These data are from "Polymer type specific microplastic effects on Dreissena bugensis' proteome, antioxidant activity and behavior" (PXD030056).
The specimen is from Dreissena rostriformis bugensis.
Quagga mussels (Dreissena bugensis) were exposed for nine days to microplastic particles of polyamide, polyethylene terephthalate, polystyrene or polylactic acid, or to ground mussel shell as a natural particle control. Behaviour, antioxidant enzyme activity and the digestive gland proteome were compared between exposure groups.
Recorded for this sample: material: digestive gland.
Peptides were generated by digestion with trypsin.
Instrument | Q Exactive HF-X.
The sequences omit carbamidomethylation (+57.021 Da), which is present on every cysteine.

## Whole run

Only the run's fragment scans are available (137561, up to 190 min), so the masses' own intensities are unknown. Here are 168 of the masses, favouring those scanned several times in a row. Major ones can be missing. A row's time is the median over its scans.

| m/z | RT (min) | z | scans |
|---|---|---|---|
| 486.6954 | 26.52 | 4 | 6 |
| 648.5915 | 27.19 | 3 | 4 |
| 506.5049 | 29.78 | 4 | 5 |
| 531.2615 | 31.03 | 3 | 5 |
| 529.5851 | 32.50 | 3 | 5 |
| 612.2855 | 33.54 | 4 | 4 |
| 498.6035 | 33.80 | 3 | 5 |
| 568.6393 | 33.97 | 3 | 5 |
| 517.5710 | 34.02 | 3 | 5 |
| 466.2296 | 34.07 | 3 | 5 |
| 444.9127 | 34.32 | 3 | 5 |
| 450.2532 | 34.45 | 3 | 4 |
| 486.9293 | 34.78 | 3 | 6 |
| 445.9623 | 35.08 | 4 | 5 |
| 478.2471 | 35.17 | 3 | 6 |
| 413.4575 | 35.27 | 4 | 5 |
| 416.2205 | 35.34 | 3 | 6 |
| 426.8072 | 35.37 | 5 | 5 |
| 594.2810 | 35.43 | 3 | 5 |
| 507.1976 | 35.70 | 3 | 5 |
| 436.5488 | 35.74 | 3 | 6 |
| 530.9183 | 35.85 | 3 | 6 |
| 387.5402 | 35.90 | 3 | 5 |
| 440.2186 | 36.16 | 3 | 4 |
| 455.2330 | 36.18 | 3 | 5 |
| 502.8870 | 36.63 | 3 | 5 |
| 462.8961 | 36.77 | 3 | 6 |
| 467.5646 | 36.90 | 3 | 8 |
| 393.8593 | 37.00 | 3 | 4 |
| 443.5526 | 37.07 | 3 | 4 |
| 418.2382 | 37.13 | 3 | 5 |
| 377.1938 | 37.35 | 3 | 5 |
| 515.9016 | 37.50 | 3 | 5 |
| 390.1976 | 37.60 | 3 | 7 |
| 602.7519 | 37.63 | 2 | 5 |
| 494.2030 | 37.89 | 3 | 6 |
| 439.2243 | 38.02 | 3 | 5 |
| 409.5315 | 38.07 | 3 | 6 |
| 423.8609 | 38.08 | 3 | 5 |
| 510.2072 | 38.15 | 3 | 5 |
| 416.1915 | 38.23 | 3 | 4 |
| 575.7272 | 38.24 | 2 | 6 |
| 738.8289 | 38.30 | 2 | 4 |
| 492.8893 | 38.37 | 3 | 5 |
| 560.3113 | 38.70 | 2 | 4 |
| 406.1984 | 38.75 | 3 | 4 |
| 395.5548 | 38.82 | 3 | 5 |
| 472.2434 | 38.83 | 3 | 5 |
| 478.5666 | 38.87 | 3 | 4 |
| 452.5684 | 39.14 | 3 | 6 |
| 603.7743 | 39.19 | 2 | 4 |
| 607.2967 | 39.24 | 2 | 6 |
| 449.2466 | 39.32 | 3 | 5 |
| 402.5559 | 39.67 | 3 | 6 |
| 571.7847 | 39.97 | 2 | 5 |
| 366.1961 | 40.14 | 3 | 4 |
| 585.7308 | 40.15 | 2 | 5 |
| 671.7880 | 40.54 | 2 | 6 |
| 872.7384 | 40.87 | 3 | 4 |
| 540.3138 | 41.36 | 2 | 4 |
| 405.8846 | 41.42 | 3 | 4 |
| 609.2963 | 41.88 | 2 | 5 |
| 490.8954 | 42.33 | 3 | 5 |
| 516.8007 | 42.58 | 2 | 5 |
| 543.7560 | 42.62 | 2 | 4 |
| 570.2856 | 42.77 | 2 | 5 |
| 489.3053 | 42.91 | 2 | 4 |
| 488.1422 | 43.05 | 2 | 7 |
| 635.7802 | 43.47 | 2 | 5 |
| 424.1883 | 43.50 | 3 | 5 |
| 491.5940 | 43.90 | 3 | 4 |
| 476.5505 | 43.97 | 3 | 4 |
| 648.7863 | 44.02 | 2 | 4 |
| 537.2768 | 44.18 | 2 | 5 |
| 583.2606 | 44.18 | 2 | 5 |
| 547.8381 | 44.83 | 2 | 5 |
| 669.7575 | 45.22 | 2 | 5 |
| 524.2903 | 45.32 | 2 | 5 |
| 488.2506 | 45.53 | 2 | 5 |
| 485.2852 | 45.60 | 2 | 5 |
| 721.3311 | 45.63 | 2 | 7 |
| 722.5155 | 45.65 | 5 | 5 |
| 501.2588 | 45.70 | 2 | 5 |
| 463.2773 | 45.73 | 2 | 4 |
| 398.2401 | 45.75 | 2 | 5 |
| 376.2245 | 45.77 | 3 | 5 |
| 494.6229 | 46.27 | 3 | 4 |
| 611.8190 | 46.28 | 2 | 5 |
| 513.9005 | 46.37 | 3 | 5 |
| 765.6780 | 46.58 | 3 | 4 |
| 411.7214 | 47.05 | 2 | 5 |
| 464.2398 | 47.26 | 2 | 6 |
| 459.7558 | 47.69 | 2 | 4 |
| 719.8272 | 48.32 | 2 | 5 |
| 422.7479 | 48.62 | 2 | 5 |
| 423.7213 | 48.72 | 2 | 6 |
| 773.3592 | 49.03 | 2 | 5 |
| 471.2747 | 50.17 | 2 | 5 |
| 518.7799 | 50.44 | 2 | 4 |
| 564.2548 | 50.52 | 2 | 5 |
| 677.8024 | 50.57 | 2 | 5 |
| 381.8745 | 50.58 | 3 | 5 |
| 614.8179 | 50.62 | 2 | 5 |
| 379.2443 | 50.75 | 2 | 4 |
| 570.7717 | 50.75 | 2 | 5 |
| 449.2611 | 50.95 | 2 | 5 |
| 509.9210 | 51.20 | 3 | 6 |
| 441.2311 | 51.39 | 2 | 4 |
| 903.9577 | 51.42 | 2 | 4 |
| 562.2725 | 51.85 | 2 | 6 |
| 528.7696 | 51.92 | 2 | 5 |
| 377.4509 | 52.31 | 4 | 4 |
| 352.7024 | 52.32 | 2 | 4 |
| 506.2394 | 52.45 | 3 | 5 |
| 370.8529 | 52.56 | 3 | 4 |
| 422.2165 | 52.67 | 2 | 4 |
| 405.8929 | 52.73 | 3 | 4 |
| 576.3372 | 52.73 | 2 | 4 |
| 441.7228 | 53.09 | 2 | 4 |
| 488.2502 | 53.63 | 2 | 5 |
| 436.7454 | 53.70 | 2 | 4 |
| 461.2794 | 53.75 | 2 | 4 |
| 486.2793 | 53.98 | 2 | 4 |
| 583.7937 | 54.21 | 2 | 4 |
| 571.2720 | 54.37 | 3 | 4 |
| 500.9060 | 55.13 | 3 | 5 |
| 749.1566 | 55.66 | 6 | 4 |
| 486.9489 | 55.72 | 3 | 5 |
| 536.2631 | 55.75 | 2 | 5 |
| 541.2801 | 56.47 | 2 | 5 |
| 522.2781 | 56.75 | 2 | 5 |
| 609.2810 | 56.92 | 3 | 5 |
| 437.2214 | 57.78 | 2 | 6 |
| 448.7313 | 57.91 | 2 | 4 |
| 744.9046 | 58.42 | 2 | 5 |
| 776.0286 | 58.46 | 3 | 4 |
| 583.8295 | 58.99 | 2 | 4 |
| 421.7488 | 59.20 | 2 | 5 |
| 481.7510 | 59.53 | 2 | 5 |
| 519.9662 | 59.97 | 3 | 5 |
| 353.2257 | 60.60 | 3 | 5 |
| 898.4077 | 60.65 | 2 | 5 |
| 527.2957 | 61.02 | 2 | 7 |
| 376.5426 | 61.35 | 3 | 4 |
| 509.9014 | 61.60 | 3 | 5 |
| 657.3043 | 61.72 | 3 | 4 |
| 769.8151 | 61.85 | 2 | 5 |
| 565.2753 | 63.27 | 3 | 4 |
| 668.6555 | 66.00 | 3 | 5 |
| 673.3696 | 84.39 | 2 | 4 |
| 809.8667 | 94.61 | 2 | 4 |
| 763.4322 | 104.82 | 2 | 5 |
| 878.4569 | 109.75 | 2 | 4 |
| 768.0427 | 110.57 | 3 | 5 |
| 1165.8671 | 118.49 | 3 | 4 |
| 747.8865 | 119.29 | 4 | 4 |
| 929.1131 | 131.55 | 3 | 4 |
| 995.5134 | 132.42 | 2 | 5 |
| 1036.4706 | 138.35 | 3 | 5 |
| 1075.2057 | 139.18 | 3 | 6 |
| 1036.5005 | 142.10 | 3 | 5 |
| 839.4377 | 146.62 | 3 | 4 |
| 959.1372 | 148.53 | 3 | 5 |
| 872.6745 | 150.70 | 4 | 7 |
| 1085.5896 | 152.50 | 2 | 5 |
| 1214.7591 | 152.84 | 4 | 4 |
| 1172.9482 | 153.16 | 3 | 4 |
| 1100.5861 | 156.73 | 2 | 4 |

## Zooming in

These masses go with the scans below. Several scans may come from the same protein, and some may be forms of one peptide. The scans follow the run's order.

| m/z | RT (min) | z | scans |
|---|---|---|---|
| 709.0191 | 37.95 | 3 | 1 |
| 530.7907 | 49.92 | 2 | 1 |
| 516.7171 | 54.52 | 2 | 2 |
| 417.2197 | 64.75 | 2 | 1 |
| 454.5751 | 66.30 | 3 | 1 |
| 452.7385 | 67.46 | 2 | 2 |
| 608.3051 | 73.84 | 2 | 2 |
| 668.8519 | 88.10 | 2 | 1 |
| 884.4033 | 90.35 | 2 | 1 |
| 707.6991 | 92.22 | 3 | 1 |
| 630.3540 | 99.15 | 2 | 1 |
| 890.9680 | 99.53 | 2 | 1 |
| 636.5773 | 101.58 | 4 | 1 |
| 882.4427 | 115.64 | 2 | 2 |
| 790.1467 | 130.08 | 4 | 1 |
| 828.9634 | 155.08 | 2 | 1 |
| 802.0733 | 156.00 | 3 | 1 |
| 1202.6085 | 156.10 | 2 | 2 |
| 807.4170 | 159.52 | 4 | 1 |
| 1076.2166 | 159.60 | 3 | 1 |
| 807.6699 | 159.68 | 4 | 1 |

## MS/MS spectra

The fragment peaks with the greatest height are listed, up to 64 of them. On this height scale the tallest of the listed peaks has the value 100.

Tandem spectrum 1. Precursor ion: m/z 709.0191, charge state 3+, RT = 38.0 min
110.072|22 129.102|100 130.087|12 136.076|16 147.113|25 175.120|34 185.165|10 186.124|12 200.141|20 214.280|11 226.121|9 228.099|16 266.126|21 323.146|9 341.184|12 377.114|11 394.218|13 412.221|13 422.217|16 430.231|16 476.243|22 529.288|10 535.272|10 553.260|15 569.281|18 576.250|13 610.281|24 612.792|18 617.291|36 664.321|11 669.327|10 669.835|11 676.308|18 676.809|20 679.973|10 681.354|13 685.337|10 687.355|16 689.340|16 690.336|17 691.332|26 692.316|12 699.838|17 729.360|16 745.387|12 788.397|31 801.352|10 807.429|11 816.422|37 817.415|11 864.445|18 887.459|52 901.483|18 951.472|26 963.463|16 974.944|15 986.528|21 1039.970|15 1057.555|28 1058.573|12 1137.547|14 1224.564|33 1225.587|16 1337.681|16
Interpreted peaks:
129.102,y1-H2O
1224.564,y13
788.397,b7
951.472,y10
147.113,y1
476.243,y10(2+)
200.141,b2
864.445,y9
901.483,b8
569.281,y12(2+)
612.792,y13(2+)
430.231,int. KTEA
689.340,b6
963.463,y19(2+)
1137.547,y12
576.250,b5
130.087,y1-NH3
377.114,int. DTC
807.429,y8
669.327,y14(2+)
535.272,y5
Best hit: AKDTCIVISGESGSGKTEASK
Certainty: confident

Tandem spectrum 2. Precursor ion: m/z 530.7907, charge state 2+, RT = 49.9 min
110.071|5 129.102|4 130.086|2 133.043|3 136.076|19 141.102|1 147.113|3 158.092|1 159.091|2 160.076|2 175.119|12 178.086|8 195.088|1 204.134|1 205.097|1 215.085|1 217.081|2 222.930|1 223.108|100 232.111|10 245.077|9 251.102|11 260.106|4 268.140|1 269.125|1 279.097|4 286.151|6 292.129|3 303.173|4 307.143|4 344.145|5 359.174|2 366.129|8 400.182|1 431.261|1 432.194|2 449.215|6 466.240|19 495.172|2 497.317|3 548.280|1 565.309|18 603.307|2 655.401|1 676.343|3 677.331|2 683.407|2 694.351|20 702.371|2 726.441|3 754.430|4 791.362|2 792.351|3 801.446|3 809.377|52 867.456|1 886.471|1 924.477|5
Interpreted peaks:
449.215,b8-NH3(2+)
129.102,y1-H2O
307.143,y2
754.430,b7
726.441,a7
133.043,imm C(cam)
497.317,b5
147.113,y1
159.091,imm W
683.407,b6
130.086,y1-NH3
359.174,y6-NH3(2+)
677.331,y5
655.401,a6
Best hit: RAVGIWACK
Certainty: probable

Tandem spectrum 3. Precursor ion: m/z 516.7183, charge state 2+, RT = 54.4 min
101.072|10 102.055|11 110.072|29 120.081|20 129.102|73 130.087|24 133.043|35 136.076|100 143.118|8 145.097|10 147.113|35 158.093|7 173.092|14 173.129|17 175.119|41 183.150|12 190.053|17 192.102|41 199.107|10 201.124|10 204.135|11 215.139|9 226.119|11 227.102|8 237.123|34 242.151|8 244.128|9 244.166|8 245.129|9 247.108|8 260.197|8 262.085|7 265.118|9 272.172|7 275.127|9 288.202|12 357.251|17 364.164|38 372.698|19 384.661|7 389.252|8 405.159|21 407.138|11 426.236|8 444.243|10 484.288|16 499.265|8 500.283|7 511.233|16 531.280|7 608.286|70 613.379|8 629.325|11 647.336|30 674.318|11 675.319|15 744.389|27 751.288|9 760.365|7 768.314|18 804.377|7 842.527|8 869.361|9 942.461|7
Interpreted peaks:
136.076,imm Y
129.102,y1-H2O
608.286,y5
364.164,y3
147.113,y1
133.043,imm C(cam)
237.123,a2
130.087,y1-NH3
405.159,int. CPF
120.081,imm F
768.314,y6
511.233,y4
204.135,y2
407.138,b3-H2O
265.118,b2
751.288,y6-NH3
869.361,y7
247.108,b2-H2O
384.661,y6(2+)
Best hit: YTCPFCGK
Certainty: confident

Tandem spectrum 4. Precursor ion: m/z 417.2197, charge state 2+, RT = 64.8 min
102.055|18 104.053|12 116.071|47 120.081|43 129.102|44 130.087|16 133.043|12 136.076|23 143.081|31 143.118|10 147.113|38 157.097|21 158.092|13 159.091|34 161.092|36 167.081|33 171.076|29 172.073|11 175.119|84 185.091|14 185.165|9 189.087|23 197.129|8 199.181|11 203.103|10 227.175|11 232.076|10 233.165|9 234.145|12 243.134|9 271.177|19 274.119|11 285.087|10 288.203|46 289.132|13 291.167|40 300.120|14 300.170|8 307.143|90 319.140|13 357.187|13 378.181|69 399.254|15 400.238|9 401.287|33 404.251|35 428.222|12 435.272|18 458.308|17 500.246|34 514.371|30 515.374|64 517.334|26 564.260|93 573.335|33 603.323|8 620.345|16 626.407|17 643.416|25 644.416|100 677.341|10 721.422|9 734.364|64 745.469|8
Relative to scan 2, the neutral mass is about 227.14 Da lighter. The peaks in common include that scan's y1, y2 and y5.
Interpreted peaks:
564.260,y4
307.143,y2
378.181,y3
734.364,y6
129.102,a2
147.113,y1
159.091,imm W
157.097,b2
130.087,y1-NH3
289.132,y2-H2O
133.043,imm C(cam)
274.119,y4-NH3(2+)
677.341,y5
Best hit: VGIWACK
Certainty: confident

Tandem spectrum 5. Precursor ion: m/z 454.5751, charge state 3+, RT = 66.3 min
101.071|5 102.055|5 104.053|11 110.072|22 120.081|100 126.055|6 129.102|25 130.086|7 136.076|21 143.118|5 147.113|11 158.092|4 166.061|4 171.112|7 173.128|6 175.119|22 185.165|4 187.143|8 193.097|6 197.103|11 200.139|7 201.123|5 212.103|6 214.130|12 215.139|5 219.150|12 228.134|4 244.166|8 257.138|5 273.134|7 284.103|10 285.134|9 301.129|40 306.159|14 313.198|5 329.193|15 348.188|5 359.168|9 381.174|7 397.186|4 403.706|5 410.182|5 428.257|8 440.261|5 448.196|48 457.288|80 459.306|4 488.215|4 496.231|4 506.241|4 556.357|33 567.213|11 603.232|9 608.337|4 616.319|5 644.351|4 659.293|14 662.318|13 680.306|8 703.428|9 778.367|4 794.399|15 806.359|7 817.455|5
Interpreted peaks:
120.081,imm F
457.288,y4
448.196,b3
301.129,b2
556.357,y5
129.102,y1-H2O
110.072,imm H
136.076,imm Y
659.293,b5
214.130,int. GR
147.113,y1
285.134,int. HF
703.428,y6
359.168,int. FPN
244.166,y2
130.086,y1-NH3
806.359,b6
273.134,b4(2+)
212.103,int. PN
440.261,y4-NH3
817.455,y7
257.138,int. HF-CO
313.198,int. VGR
496.231,int. HFPN
506.241,int. FPNF
778.367,a6
Best hit: YHFPNFVGRPK
Certainty: confident

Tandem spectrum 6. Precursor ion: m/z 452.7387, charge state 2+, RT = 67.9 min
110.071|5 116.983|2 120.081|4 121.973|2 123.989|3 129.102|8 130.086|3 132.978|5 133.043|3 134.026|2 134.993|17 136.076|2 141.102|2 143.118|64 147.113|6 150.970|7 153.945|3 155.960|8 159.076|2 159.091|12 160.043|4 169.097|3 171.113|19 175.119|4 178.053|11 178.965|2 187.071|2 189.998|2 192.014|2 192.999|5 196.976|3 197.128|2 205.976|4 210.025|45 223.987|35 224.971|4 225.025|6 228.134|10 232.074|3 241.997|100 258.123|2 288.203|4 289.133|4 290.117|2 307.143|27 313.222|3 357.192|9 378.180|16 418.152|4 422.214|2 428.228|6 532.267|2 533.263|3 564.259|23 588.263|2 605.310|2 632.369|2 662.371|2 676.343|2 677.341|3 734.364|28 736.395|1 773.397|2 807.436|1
Against scan 4, the neutral mass is about 71.04 Da heavier. The peaks in common include that scan's y1, y2, y3, y4, y5 and y6. Moved by the same mass: scan 4's b2 to 228.134 (b3 here).
Interpreted peaks:
143.118,a2
734.364,y6
307.143,y2
564.259,y4
171.113,b2
378.180,y3
159.091,imm W
228.134,b3
357.192,int. GIW
129.102,y1-H2O
428.228,int. GIWA
147.113,y1
289.133,y2-H2O
418.152,int. WAC
677.341,y5
130.086,y1-NH3
133.043,imm C(cam)
290.117,y2-NH3
Best hit: AVGIWACK
Certainty: confident

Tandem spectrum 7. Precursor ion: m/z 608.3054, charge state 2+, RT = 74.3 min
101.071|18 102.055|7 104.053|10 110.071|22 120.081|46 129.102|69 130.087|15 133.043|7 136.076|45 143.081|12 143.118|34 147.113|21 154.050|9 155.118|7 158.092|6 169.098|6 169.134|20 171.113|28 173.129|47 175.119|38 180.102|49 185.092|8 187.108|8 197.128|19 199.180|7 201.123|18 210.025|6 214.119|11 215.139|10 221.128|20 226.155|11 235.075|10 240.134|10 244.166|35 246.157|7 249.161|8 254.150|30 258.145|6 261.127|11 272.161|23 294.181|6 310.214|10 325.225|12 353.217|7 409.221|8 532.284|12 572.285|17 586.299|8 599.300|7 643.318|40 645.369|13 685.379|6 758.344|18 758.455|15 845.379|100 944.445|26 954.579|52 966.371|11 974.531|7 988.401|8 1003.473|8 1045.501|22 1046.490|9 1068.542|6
Interpreted peaks:
845.379,y7
173.129,int. TV-CO
136.076,imm Y
643.318,y5
175.119,y1
244.166,a3
143.118,a2
254.150,b3-H2O
171.113,b2
944.445,y8
272.161,b3
1045.501,y9
197.128,int. LT-H2O
201.123,int. TV
758.344,y6
572.285,y4
215.139,int. LT
409.221,y3
187.108,int. VS
353.217,b4-H2O
599.300,precursor-H2O(2+)
246.157,y2
169.098,int. VS-H2O
158.092,y1-NH3
Best hit: GLTVSDAYYAR
Certainty: confident

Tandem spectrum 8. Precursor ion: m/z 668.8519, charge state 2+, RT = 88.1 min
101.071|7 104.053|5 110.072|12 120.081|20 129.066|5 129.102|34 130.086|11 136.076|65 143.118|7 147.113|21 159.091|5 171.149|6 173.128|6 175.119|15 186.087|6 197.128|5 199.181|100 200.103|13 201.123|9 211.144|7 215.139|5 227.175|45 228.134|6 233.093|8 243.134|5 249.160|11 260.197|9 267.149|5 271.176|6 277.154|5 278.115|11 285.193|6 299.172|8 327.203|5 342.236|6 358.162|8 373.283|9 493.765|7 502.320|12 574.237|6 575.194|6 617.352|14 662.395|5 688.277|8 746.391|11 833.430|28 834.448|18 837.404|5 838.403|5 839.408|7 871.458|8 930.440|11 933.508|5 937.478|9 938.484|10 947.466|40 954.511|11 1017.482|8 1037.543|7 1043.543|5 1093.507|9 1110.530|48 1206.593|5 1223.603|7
Interpreted peaks:
199.181,a2
136.076,imm Y
1110.530,y9
227.175,b2
947.466,y8
129.102,y1-H2O
833.430,y7
147.113,y1
617.352,y5
502.320,y4
930.440,y8-NH3
249.160,int. LY-CO
278.115,int. YN
130.086,y1-NH3
746.391,y6
260.197,y2
373.283,y3
1093.507,y9-NH3
358.162,int. DEL
1223.603,y10
277.154,int. LY
215.139,int. EL-CO
1206.593,y10-NH3
243.134,int. EL
Best hit: LLYNSEDELIK
Certainty: confident

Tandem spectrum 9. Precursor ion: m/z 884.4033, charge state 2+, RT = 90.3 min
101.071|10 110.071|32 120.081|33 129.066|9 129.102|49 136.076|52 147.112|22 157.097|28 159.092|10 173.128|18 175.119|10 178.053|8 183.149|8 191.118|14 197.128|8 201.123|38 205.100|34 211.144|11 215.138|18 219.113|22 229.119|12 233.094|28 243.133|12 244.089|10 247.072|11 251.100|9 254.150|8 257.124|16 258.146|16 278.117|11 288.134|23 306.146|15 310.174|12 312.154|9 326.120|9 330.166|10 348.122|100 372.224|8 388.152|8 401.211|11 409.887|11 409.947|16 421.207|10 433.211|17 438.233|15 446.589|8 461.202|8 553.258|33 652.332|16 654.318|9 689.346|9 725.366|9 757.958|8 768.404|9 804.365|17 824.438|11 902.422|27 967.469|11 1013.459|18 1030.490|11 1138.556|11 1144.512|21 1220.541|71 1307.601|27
Interpreted peaks:
348.122,b3
136.076,imm Y
129.102,y1-H2O
205.100,a2
553.258,y4
233.094,b2
902.422,y7
1307.601,y10
147.112,y1
1144.512,y9
1013.459,y8-NH3
433.211,a4
652.332,y5
438.233,y3
310.174,y2
1030.490,y8
101.071,imm Q
421.207,y3-NH3
461.202,b4
Best hit: TMDIYNQSYVDQYK
Certainty: probable

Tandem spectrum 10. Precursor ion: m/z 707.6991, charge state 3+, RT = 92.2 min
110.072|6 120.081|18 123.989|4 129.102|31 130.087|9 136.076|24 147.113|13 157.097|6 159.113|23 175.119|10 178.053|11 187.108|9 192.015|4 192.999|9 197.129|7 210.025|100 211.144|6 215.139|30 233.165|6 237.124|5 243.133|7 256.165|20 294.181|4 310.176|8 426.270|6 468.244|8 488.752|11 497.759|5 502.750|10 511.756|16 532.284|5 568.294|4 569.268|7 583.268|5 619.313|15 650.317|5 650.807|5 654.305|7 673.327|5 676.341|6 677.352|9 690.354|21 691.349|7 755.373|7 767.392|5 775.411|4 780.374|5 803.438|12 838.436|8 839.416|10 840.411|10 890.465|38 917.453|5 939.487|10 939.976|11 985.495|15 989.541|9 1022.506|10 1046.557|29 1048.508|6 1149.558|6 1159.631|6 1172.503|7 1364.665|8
Interpreted peaks:
129.102,y1-H2O
215.139,a2
136.076,imm Y
256.165,int. ALA
120.081,imm F
511.756,b8(2+)
985.495,y9
147.113,y1
939.487,y16(2+)
502.750,b8-H2O(2+)
1022.506,b8
130.087,y1-NH3
677.352,b11(2+)
838.436,y8
310.176,y2
468.244,y4
691.349,b5
654.305,y6
243.133,b2
110.072,imm H
767.392,y7
673.327,b5-H2O
583.268,y5
568.294,b9(2+)
Best hit: EIYERPPHIFALADSAYK isolated at M+1
Certainty: confident

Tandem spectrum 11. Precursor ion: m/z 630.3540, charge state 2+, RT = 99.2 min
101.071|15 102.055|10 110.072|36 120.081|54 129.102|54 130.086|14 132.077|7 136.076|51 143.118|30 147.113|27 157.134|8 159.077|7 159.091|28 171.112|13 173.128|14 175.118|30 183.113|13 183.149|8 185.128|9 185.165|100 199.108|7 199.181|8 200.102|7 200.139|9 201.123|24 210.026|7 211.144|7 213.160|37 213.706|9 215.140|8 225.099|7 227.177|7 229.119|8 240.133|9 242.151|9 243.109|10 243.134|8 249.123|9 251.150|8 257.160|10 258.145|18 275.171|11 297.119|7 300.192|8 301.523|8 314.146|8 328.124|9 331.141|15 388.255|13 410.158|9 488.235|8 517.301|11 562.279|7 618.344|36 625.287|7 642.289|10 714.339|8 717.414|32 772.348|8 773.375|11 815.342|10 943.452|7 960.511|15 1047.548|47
Interpreted peaks:
185.165,a2
129.102,y1-H2O
1047.548,y9
213.160,b2
618.344,y5
717.414,y6
159.091,imm W
147.113,y1
258.145,y2-NH3
960.511,y8
331.141,int. SGW
101.071,imm Q
130.086,y1-NH3
388.255,y3
517.301,y4
275.171,y2
102.055,imm E
257.160,y2-H2O
300.192,b3
Best hit: VLSGWVTELQK
Certainty: confident

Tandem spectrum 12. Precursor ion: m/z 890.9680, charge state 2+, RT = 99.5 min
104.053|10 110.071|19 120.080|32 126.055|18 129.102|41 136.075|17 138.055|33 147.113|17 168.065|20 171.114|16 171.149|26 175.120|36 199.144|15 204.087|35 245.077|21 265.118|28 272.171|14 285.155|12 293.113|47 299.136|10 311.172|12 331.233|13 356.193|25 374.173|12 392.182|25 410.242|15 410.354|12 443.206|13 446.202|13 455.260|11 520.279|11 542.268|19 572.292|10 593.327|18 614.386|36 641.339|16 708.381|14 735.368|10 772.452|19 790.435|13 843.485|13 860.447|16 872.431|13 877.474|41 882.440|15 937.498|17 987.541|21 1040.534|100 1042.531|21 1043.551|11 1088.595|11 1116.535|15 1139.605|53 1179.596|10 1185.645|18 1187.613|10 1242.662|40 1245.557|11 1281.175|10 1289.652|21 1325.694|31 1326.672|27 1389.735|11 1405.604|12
Interpreted peaks:
1040.534,y10
1139.605,y11
877.474,y9
175.120,y1
1325.694,y12
171.149,a2
136.075,imm Y
641.339,b7
860.447,y9-NH3
199.144,b2
790.435,y8
285.155,int. VAGG
455.260,b6
Best hit: VVAGGAWVYSTTAAATVR isolated at M+1
Certainty: probable

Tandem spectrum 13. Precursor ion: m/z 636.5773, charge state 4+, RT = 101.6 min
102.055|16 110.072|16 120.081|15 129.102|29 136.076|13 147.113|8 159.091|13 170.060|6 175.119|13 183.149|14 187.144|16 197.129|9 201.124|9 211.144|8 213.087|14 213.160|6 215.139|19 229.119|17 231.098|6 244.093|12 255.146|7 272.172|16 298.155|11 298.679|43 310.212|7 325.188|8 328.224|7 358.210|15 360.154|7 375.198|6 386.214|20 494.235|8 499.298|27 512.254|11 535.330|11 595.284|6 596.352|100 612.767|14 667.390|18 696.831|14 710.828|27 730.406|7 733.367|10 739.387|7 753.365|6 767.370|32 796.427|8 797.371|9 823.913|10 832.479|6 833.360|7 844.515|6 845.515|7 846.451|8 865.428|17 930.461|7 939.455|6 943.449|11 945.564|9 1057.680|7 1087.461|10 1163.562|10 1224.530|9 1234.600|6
Interpreted peaks:
596.352,y5
298.679,y5(2+)
767.370,b13(2+)
499.298,y4
710.828,b12(2+)
386.214,y3
215.139,int. LT
667.390,y6
865.428,b15-H2O(2+)
110.072,imm H
272.172,y2
102.055,imm E
187.144,int. LT-CO
120.081,imm F
183.149,int. PL-CO
213.087,int. TE-H2O
612.767,b10(2+)
175.119,y1
244.093,b2
1087.461,b9
823.913,b14(2+)
1224.530,b10
197.129,int. PV
211.144,int. PL
796.427,y7
325.188,int. PLN
494.235,b4
328.224,int. LLT
310.212,int. PVL
255.146,y2-NH3
231.098,int. TE
595.284,b5
213.160,int. VL
Best hit: DQLHTFSEEHPVLLTEAPLNPR
Certainty: confident

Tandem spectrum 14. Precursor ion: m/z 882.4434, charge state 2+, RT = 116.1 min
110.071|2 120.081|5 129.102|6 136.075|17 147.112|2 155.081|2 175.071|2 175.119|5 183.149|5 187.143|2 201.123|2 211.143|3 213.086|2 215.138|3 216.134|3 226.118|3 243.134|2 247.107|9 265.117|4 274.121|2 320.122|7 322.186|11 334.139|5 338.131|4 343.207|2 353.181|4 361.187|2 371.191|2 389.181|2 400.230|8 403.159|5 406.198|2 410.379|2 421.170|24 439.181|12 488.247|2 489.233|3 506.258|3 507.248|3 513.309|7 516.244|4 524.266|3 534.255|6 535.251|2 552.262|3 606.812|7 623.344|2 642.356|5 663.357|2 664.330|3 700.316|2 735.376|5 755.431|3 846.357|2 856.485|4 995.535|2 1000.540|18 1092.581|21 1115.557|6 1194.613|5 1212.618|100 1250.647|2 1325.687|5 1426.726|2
Interpreted peaks: no assignments
Best hit: no peptide assigned

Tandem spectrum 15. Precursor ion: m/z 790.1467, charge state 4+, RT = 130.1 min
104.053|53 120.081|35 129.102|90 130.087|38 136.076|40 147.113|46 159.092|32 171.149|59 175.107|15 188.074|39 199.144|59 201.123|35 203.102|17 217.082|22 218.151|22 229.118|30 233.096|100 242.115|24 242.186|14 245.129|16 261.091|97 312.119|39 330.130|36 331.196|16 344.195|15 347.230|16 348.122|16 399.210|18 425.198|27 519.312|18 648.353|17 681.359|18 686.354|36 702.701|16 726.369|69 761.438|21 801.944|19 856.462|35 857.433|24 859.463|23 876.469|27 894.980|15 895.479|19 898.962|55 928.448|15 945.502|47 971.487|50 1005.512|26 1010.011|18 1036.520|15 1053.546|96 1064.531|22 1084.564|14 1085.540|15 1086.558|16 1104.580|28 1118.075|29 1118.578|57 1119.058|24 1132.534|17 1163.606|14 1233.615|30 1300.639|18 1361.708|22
Interpreted peaks:
726.369,y6
104.053,imm M
971.487,y17(2+)
136.076,imm Y
120.081,imm F
242.115,b3-H2O
1132.534,y10
203.102,b2
928.448,y8
175.107,a2
Best hit: TTGVVLDVGDGVTHAVPIYEGFAMPHSVMR isolated at M+2
Certainty: possible

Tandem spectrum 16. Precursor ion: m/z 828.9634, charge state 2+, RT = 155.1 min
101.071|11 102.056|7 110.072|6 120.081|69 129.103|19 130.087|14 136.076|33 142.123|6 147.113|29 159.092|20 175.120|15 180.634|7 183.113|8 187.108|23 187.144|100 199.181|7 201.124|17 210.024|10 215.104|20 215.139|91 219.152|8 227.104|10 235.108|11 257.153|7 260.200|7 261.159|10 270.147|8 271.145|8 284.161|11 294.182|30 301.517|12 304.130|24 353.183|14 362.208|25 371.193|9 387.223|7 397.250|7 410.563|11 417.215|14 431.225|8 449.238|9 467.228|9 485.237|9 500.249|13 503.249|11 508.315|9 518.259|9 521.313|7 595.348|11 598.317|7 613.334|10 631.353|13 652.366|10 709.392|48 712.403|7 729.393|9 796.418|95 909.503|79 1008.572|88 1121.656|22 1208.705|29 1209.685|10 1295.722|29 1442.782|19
Interpreted peaks:
187.144,a2
796.418,y8
215.139,b2
1008.572,y10
909.503,y9
120.081,imm F
709.392,y7
294.182,y2
147.113,y1
1295.722,y13
1208.705,y12
362.208,b3
1121.656,y11
129.103,y1-H2O
1442.782,y14
201.124,int. SI
130.087,y1-NH3
631.353,b6-H2O
235.108,int. FS
595.348,y5
261.159,int. LF
652.366,y6
449.238,b4
518.259,b5-H2O
508.315,y4
431.225,b4-H2O
183.113,int. SI-H2O
387.223,int. SSIV
Best hit: TLFSSIVLSGGSTLFK
Certainty: confident

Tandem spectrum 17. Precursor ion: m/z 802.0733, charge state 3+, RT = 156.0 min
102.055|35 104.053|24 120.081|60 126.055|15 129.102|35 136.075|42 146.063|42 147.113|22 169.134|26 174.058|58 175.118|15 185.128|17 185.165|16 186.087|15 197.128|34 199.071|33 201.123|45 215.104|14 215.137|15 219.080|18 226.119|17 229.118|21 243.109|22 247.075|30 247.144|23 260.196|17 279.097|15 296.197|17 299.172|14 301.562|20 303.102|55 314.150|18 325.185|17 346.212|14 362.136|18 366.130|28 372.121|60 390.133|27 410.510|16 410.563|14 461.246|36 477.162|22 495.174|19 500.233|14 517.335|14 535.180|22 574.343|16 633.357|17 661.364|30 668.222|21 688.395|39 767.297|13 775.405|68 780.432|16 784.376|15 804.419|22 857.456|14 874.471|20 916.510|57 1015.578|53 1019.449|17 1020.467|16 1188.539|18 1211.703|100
Interpreted peaks:
1211.703,y12
372.121,b3-H2O
174.058,b1
916.510,y9
303.102,b2
1015.578,y10
136.075,imm Y
146.063,a1
688.395,y7
129.102,y1-H2O
102.055,imm E
366.130,int. SYD
390.133,b3
104.053,imm M
147.113,y1
535.180,b4-H2O
668.222,b5
495.174,int. ESYD
362.136,a3
260.196,y2
325.185,int. QPV
296.197,int. PVV
299.172,int. IAN
517.335,y5
767.297,b6
Best hit: [+42.0106]-MESYDVIANQPVVIDNGSGIIK
Certainty: confident

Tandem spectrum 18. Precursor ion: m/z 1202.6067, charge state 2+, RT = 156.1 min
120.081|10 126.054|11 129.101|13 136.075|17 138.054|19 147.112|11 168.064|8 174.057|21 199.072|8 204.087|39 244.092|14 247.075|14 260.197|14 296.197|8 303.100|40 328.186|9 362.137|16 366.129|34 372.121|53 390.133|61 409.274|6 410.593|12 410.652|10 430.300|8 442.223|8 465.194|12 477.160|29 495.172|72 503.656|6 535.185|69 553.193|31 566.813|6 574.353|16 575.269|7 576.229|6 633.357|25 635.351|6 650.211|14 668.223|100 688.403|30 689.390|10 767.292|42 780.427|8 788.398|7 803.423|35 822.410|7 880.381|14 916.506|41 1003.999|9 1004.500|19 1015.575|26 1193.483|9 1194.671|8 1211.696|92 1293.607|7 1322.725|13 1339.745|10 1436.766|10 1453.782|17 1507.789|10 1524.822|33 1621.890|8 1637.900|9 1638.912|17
Same neutral mass as scan 17, at another charge and at about the same time. Recurring here: that scan's b5, b6, y1, y2, y7, y9, y10 and y12.
Interpreted peaks:
668.223,b5
1211.696,y12
495.172,int. ESYD
535.185,b4-H2O
390.133,b3
372.121,b3-H2O
767.292,b6
916.506,y9
303.100,b2
803.423,y8
366.129,int. SYD
1524.822,y15
553.193,b4
688.403,y7
1015.575,y10
174.057,b1
1453.782,y14
136.075,imm Y
574.353,y6
362.137,a3
650.211,b5-H2O
880.381,b7
260.197,y2
1322.725,y13-NH3
129.101,y1-H2O
465.194,int. SYDV
147.112,y1
1507.789,y15-NH3
1436.766,y14-NH3
1339.745,y13
328.186,int. DVI
1637.900,y16
296.197,int. PVV
430.300,y4
1194.671,y12-NH3
Best hit: [+42.0106]-MESYDVIANQPVVIDNGSGIIK
Certainty: confident

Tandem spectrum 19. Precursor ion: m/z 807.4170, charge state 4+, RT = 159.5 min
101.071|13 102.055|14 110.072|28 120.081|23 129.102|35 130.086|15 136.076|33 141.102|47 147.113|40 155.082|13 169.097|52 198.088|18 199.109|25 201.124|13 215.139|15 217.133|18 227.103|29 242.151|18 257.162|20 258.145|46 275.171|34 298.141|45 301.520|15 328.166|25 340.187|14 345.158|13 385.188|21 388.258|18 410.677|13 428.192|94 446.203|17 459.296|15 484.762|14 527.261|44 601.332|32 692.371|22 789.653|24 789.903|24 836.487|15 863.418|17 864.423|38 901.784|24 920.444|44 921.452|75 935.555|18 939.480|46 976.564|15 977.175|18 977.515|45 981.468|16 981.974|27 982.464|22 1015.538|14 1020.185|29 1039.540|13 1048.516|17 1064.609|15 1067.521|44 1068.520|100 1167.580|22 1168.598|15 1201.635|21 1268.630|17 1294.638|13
Interpreted peaks:
169.097,b2
141.102,a2
939.480,y24(3+)
258.145,y2-NH3
298.141,b3
977.515,y25(3+) 13C
147.113,y1
129.102,y1-H2O
275.171,y2
136.076,imm Y
601.332,y10(2+)
1020.185,y26(3+)
110.072,imm H
981.974,y17(2+) 13C
789.653,y27(4+)
901.784,y23(3+)
789.903,y27(4+) 13C
120.081,imm F
257.162,y2-H2O
977.175,y25(3+)
388.258,y3
935.555,y8
981.468,y17(2+)
1064.609,y9
836.487,y7
459.296,y4
130.086,y1-NH3
340.187,int. PEL
102.055,imm E
1294.638,b23-NH3(2+)
101.071,imm Q
1039.540,b9
Best hit: APELLFRPDLIGDECEGIHEVLTYAIQK
Certainty: confident

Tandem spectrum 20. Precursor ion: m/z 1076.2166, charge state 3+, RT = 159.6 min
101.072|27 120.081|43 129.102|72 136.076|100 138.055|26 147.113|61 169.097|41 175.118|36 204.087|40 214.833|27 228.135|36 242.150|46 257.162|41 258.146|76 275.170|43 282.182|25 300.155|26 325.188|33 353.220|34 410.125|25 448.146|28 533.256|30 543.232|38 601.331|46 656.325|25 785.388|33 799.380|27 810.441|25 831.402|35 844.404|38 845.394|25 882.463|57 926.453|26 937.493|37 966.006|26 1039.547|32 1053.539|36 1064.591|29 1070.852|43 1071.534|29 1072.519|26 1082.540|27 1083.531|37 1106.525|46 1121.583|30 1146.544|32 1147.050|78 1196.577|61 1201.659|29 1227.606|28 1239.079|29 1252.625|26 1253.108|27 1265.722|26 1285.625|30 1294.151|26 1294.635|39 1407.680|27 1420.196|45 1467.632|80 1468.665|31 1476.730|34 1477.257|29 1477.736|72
Same neutral mass as scan 19, in a different charge state and at about the same time. Recurring here: scan 19's b2, b9, y1, y2, y9 and y10(2+).
Interpreted peaks:
136.076,imm Y
1147.050,b20(2+) 13C
258.146,y2-NH3
129.102,y1-H2O
147.113,y1
601.331,y10(2+)
1420.196,b25(2+)
120.081,imm F
275.170,y2
169.097,b2
257.162,y2-H2O
1294.635,b23-NH3(2+)
1476.730,b26(2+)
1039.547,b9
1146.544,b20(2+)
1064.591,y9
1201.659,y10
101.072,imm Q
1252.625,b22(2+)
300.155,int. EGI
1294.151,b23-H2O(2+)
1265.722,b11
810.441,b7-NH3
Best hit: APELLFRPDLIGDECEGIHEVLTYAIQK
Certainty: probable

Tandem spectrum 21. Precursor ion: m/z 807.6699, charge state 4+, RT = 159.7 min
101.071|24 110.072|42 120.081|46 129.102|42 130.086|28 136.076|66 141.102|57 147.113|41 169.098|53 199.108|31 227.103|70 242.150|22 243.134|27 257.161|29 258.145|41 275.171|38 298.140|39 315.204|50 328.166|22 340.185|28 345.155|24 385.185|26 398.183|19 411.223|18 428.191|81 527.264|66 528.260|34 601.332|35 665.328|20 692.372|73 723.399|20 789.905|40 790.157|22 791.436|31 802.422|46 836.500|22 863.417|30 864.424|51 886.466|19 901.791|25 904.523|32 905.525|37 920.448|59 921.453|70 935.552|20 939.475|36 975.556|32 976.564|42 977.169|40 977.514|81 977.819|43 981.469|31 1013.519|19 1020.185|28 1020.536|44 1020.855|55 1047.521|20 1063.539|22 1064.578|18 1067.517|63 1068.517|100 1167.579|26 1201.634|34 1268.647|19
Interpreted peaks:
136.076,imm Y
141.102,a2
169.098,b2
120.081,imm F
129.102,y1-H2O
110.072,imm H
147.113,y1
258.145,y2-NH3
977.169,y25(3+)
298.140,b3
275.171,y2
939.475,y24(3+)
601.332,y10(2+)
1201.634,y10
981.469,y17(2+)
257.161,y2-H2O
1020.185,y26(3+)
130.086,y1-NH3
340.185,int. PEL
901.791,y23(3+)
101.071,imm Q
836.500,y7
723.399,y6
935.552,y8
1013.519,b18(2+)
411.223,b4
1064.578,y9
Best hit: APELLFRPDLIGDECEGIHEVLTYAIQK isolated at M+1
Certainty: probable

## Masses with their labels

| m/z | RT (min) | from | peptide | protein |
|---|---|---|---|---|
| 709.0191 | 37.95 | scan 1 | AKDTCIVISGESGSGKTEASK | Myosin ID (A0A9D4HHM2) |
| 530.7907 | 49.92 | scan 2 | RAVGIWACK | 60S ribosomal protein L37a (A0A9D4HM58) |
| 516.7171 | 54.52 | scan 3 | YTCPFCGK | 60S ribosomal protein L37a (A0A9D4HM58) |
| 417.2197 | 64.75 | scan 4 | VGIWACK | 60S ribosomal protein L37a (A0A9D4HM58) |
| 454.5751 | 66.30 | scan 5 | YHFPNFVGRPK | Uncharacterized protein (A0A9D4EWX0) |
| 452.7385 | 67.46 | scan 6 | AVGIWACK | 60S ribosomal protein L37a (A0A9D4HM58) |
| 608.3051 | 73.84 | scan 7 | GLTVSDAYYAR | Myosin ID (A0A9D4HHM2) |
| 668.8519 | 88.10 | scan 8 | LLYNSEDELIK | Myosin ID (A0A9D4HHM2) |
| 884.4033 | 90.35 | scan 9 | TMDIYNQSYVDQYK | Myosin ID (A0A9D4HHM2) |
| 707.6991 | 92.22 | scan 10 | EIYERPPHIFALADSAYK isolated at M+1 | Myosin ID (A0A9D4HHM2) |
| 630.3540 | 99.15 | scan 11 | VLSGWVTELQK | Myosin ID (A0A9D4HHM2) |
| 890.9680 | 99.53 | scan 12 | VVAGGAWVYSTTAAATVR isolated at M+1 | 60S ribosomal protein L37a (A0A9D4HM58) |
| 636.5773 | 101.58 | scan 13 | DQLHTFSEEHPVLLTEAPLNPR | Uncharacterized protein (A0A9D4EWX0) |
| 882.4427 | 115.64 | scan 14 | unknown | - |
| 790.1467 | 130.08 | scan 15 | TTGVVLDVGDGVTHAVPIYEGFAMPHSVMR isolated at M+2 (uncertain) | Uncharacterized protein (A0A9D4EWX0), if the peptide is right |
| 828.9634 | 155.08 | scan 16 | TLFSSIVLSGGSTLFK | Uncharacterized protein (A0A9D4EWX0) |
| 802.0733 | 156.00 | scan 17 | [+42.0106]-MESYDVIANQPVVIDNGSGIIK | Uncharacterized protein (A0A9D4EWX0) |
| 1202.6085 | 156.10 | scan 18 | [+42.0106]-MESYDVIANQPVVIDNGSGIIK | Uncharacterized protein (A0A9D4EWX0) |
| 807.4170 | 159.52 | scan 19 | APELLFRPDLIGDECEGIHEVLTYAIQK | Uncharacterized protein (A0A9D4EWX0) |
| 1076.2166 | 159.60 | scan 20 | APELLFRPDLIGDECEGIHEVLTYAIQK | Uncharacterized protein (A0A9D4EWX0) |
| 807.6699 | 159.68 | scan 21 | APELLFRPDLIGDECEGIHEVLTYAIQK isolated at M+1 | Uncharacterized protein (A0A9D4EWX0) |

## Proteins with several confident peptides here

- Scans 1, 7, 8, 9, 10 and 11: 6 peptides of Myosin ID (DPMN_061933, A0A9D4HHM2, Dreissena polymorpha). These scans cover residues 56-69, 72-89, 95-115, 336-346, 540-550 and 773-783 of its 1010 residues.
- Scans 2, 3, 4, 6 and 12: 5 peptides of 60S ribosomal protein L37a (DPMN_064450, A0A9D4HM58, Dreissena polymorpha). These scans cover residues 37-44, 50-58 and 63-80 of its 92 residues.
- Scans 5, 13, 16, 17, 18, 19, 20 and 21: 5 peptides of Uncharacterized protein (DPMN_165466, A0A9D4EWX0, Dreissena polymorpha). These scans cover residues 1-22, 33-43, 97-118, 258-285 and 293-308 of its 376 residues. Scan 15 may belong here too.